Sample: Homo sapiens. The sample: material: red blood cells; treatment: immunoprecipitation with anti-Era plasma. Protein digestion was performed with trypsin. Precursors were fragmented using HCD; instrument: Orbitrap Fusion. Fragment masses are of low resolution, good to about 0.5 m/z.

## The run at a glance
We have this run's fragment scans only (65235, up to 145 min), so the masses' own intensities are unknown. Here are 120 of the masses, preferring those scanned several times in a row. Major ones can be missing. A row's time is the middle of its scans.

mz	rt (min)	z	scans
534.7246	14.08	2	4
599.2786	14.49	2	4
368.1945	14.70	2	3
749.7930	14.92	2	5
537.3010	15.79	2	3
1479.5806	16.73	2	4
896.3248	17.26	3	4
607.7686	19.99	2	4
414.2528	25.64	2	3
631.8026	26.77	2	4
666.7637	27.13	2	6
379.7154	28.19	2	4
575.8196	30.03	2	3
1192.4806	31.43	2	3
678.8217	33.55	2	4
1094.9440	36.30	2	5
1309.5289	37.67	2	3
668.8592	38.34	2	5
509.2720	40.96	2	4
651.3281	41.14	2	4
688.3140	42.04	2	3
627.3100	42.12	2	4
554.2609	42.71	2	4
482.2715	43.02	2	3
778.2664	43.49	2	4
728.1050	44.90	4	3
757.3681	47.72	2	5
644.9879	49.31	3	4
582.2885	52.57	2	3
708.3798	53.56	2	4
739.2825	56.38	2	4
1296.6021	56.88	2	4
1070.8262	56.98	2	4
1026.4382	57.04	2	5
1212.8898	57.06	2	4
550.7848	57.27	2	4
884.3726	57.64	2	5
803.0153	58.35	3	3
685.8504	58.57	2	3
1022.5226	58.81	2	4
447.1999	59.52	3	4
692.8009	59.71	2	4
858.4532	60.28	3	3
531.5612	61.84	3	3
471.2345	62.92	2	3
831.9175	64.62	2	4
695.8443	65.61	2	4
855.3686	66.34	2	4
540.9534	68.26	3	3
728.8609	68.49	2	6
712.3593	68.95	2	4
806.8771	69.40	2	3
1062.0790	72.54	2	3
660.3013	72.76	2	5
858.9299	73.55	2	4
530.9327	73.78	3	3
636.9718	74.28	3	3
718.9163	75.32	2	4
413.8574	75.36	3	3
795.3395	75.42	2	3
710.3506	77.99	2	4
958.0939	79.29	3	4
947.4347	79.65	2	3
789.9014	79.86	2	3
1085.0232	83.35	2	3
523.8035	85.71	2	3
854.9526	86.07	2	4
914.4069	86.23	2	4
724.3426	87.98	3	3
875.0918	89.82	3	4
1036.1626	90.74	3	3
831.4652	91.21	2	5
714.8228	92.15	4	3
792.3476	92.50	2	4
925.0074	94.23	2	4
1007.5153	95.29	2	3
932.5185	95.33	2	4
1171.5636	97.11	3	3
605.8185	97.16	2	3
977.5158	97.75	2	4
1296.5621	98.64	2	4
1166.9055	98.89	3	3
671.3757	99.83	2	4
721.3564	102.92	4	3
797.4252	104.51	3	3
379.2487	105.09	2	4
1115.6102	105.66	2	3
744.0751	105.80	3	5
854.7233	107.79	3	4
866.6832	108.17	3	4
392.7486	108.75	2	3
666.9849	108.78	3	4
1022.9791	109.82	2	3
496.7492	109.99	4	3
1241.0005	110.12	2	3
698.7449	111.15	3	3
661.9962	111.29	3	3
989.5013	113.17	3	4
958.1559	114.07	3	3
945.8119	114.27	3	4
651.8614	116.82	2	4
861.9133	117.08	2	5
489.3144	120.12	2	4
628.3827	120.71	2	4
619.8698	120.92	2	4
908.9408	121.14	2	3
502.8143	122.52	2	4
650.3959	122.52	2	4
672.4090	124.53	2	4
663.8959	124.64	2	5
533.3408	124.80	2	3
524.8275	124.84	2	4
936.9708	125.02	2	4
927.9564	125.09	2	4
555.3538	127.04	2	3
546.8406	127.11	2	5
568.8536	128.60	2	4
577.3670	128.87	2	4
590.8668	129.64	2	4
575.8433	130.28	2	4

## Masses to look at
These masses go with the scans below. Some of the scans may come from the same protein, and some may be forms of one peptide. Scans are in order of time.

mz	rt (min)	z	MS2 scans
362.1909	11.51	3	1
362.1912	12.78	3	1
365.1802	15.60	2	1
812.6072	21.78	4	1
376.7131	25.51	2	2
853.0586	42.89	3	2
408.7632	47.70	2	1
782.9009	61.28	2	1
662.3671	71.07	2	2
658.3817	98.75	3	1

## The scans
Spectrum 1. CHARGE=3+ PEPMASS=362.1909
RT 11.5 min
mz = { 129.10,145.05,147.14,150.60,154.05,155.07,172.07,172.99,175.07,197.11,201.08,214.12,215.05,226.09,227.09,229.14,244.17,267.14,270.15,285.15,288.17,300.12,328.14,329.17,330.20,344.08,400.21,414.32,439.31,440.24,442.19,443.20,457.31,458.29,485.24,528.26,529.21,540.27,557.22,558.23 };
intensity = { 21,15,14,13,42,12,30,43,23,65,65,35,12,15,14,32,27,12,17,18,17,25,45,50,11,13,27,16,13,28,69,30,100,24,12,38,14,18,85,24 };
Best hit: [Acetyl]-MLGGAGGGPGLR
Confidence: 75%
Next best: none of these (prob. 25%)
Peak assignments:
- y1, 175.07
- y2, 288.17
- y4, 442.19
- y10++, 400.21
- b3, 344.08

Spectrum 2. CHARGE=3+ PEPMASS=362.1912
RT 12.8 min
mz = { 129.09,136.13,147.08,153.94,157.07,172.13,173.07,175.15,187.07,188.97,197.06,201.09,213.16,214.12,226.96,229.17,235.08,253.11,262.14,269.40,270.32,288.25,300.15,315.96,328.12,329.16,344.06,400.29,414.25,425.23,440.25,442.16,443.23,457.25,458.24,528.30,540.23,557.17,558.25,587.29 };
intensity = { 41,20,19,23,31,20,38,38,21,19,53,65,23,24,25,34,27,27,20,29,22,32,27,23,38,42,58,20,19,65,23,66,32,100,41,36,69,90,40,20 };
Best hit: [Acetyl]-MLGGAGGGPGLR
Confidence: 90%
Next best: n/a
Peak assignments:
- y1, 175.15
- y2, 288.25
- y4, 442.16
- b3, 344.06
- y1-H2O, 157.07

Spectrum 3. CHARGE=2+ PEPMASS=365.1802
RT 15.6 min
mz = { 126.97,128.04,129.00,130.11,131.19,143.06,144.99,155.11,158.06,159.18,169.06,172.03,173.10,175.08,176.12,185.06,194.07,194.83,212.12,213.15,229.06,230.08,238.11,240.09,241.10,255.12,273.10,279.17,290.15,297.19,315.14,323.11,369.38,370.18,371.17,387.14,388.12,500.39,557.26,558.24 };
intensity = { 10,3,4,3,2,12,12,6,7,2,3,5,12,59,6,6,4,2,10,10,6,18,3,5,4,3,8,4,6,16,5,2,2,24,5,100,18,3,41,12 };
Best hit: GDGIPDR
Confidence: 99%
Next best: n/a
Peak assignments:
- y1, 175.08
- y2, 290.15
- y3, 387.14
- y5, 557.26
- y5++, 279.17
- b2, 173.10
- b3, 230.08
- y1-NH3, 158.06
- y2-NH3, 273.10
- y3-NH3, 370.18
- b2-H2O, 155.11
- b3-H2O, 212.12
- a2, 144.99
- a4, 315.14
- y3-NH3 13C, 371.17
- y3 13C, 388.12
- y5 13C, 558.24

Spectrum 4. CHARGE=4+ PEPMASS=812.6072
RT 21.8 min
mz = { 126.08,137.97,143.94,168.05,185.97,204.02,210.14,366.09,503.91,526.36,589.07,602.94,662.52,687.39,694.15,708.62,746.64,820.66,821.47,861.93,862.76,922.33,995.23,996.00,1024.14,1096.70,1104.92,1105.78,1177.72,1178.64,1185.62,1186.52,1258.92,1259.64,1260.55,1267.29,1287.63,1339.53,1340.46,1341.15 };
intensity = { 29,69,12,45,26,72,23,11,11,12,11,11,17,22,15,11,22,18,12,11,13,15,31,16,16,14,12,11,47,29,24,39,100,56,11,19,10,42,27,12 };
Best hit: unidentified

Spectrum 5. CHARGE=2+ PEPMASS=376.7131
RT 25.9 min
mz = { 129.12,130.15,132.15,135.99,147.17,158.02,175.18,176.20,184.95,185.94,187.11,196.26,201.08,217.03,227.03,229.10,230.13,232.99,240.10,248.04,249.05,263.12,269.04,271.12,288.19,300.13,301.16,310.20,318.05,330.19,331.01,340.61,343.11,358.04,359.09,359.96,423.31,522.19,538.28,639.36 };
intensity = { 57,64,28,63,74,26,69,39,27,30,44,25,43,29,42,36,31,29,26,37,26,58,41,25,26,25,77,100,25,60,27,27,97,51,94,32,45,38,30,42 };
Best hit: ISVYGTL
Confidence: 90%
Next best: n/a
Peak assignments:
- y1, 132.15
- y2, 232.99
- y6, 639.36
- b2, 201.08
- b3, 300.13
- immonium Y, 135.99

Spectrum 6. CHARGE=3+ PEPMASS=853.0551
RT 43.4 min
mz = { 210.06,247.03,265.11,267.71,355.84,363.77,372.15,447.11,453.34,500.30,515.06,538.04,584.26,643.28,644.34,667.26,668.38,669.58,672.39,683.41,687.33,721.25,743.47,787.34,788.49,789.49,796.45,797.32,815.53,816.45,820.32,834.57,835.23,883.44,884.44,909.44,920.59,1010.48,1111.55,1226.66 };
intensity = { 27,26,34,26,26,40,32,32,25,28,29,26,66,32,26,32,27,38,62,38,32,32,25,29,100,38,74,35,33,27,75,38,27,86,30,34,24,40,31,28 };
Best hit: RQDDATGAGQDSEN[Deamidated]EVSLVSGHQR
Confidence: 65%
Next best: RQDDATGAGQ[Deamidated]DSENEVSLVSGHQR (prob. 15%); none of these (prob. 20%)
The fragments leave the site open.
Peak assignments, assuming the first:
- y5, 584.26
- y6, 683.41
- y7, 796.45
- y8, 883.44
- y10, 1111.55
- y11, 1226.66
- b6, 687.33
- b15++, 788.49
- a3, 372.15
- a8, 787.34
- y7 13C, 797.32
- y8 13C, 884.44

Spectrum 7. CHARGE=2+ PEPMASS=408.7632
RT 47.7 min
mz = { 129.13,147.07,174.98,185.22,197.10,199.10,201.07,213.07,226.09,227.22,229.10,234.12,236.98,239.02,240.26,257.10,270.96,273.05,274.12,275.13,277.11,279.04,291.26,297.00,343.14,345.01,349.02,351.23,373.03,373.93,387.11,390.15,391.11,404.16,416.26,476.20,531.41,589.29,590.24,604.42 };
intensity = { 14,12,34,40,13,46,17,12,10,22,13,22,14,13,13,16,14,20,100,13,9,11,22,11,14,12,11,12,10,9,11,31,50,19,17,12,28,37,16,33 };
Best hit: LVSLIGSK
Confidence: 45%
Next best: IVTVEKK (prob. 30%); none of these (prob. 25%)
Another sequence also explains some of the peaks.
Peak assignments, assuming the first:
- y1, 147.07
- y2, 234.12
- y3, 291.26
- y4, 404.16
- y6, 604.42
- b2, 213.07
- y1-H2O, 129.13
- a2, 185.22

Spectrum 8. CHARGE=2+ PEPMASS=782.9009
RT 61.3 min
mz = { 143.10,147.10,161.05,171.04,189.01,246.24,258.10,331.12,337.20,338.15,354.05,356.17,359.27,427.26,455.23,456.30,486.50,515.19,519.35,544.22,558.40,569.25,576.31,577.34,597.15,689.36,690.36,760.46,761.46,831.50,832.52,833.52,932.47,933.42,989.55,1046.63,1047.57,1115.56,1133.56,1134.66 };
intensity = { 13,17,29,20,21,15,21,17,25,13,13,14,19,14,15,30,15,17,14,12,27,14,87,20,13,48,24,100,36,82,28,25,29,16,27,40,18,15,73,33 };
Best hit: SRSTSGGTAALGC[Carbamidomethyl]LVK
Confidence: 90%
Next best: n/a
Peak assignments:
- y1, 147.10
- y2, 246.24
- y3, 359.27
- y6, 689.36
- y7, 760.46
- y8, 831.50
- y9, 932.47
- y11, 1046.63
- y12, 1133.56
- b3, 331.12
- y12-H2O, 1115.56
- y4 or b5, 519.35
- y5 or b6, 576.31
- y10 or b11, 989.55
- y6 13C, 690.36
- y7 13C, 761.46
- y8 13C, 832.52
- y9 13C, 933.42
- y11 13C, 1047.57
- y12 13C, 1134.66

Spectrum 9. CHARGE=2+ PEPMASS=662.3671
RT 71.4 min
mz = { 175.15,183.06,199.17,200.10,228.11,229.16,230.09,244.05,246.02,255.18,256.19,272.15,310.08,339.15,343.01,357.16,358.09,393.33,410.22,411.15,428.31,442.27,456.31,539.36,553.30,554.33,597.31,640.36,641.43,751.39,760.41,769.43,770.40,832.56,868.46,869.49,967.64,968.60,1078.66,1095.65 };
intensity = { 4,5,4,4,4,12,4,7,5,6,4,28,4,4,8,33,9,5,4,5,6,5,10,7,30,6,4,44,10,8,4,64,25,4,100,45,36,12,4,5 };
Best hit: LDQVVESPAIPR
Confidence: 99%
Next best: n/a
Peak assignments:
- y1, 175.15
- y2, 272.15
- y5, 553.30
- y6, 640.36
- y7, 769.43
- y8, 868.46
- y9, 967.64
- y10, 1095.65
- b2, 229.16
- b3, 357.16
- y2-NH3, 255.18
- y7-H2O, 751.39
- y10-NH3, 1078.66
- y10-H2O++, 539.36
- b3-H2O, 339.15
- a4, 428.31
- y4 or b4, 456.31
- b3 13C, 358.09
- y5 13C, 554.33
- y6 13C, 641.43
- y7 13C, 770.40
- y8 13C, 869.49
- y9 13C, 968.60

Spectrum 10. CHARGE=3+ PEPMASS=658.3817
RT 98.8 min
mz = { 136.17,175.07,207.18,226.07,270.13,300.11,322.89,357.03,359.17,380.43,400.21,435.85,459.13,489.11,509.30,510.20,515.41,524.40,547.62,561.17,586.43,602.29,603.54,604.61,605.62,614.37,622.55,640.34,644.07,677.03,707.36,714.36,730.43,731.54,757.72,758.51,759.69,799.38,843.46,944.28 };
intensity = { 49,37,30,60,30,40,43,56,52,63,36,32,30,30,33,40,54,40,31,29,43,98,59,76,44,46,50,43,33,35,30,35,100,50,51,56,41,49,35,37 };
Best hit: APKLLIYAASTLQSGVPSR selected as M+1
Confidence: 99%
Next best: n/a
Peak assignments:
- y1, 175.07
- y3, 359.17
- y6, 602.29
- y7, 730.43
- y8, 843.46
- b7++, 400.21
- b8++, 435.85
- immonium Y, 136.17
- y7 13C, 731.54

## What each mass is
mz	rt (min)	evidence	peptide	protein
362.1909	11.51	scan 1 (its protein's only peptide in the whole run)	[Acetyl]-MLGGAGGGPGLR (uncertain)	LTBP4, if the peptide is right (rests on one peptide)
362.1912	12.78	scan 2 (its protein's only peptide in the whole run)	[Acetyl]-MLGGAGGGPGLR	LTBP4 (rests on one peptide)
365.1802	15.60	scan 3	GDGIPDR	IGLV9-49 (or a close relative)
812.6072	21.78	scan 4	no label	-
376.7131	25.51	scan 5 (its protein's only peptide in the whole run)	ISVYGTL	NEU1 (rests on one peptide)
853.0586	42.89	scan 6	RQDDATGAGQDSEN[Deamidated]EVSLVSGHQR (uncertain)	ANK1, if the peptide is right
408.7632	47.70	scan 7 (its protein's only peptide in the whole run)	LVSLIGSK (only a guess)	PSMA1, if the peptide is right (rests on one peptide)
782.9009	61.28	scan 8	SRSTSGGTAALGC[Carbamidomethyl]LVK	IGHG3
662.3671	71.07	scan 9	LDQVVESPAIPR	ANK1
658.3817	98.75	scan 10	APKLLIYAASTLQSGVPSR selected as M+1	IGKV1-8 (or a close relative)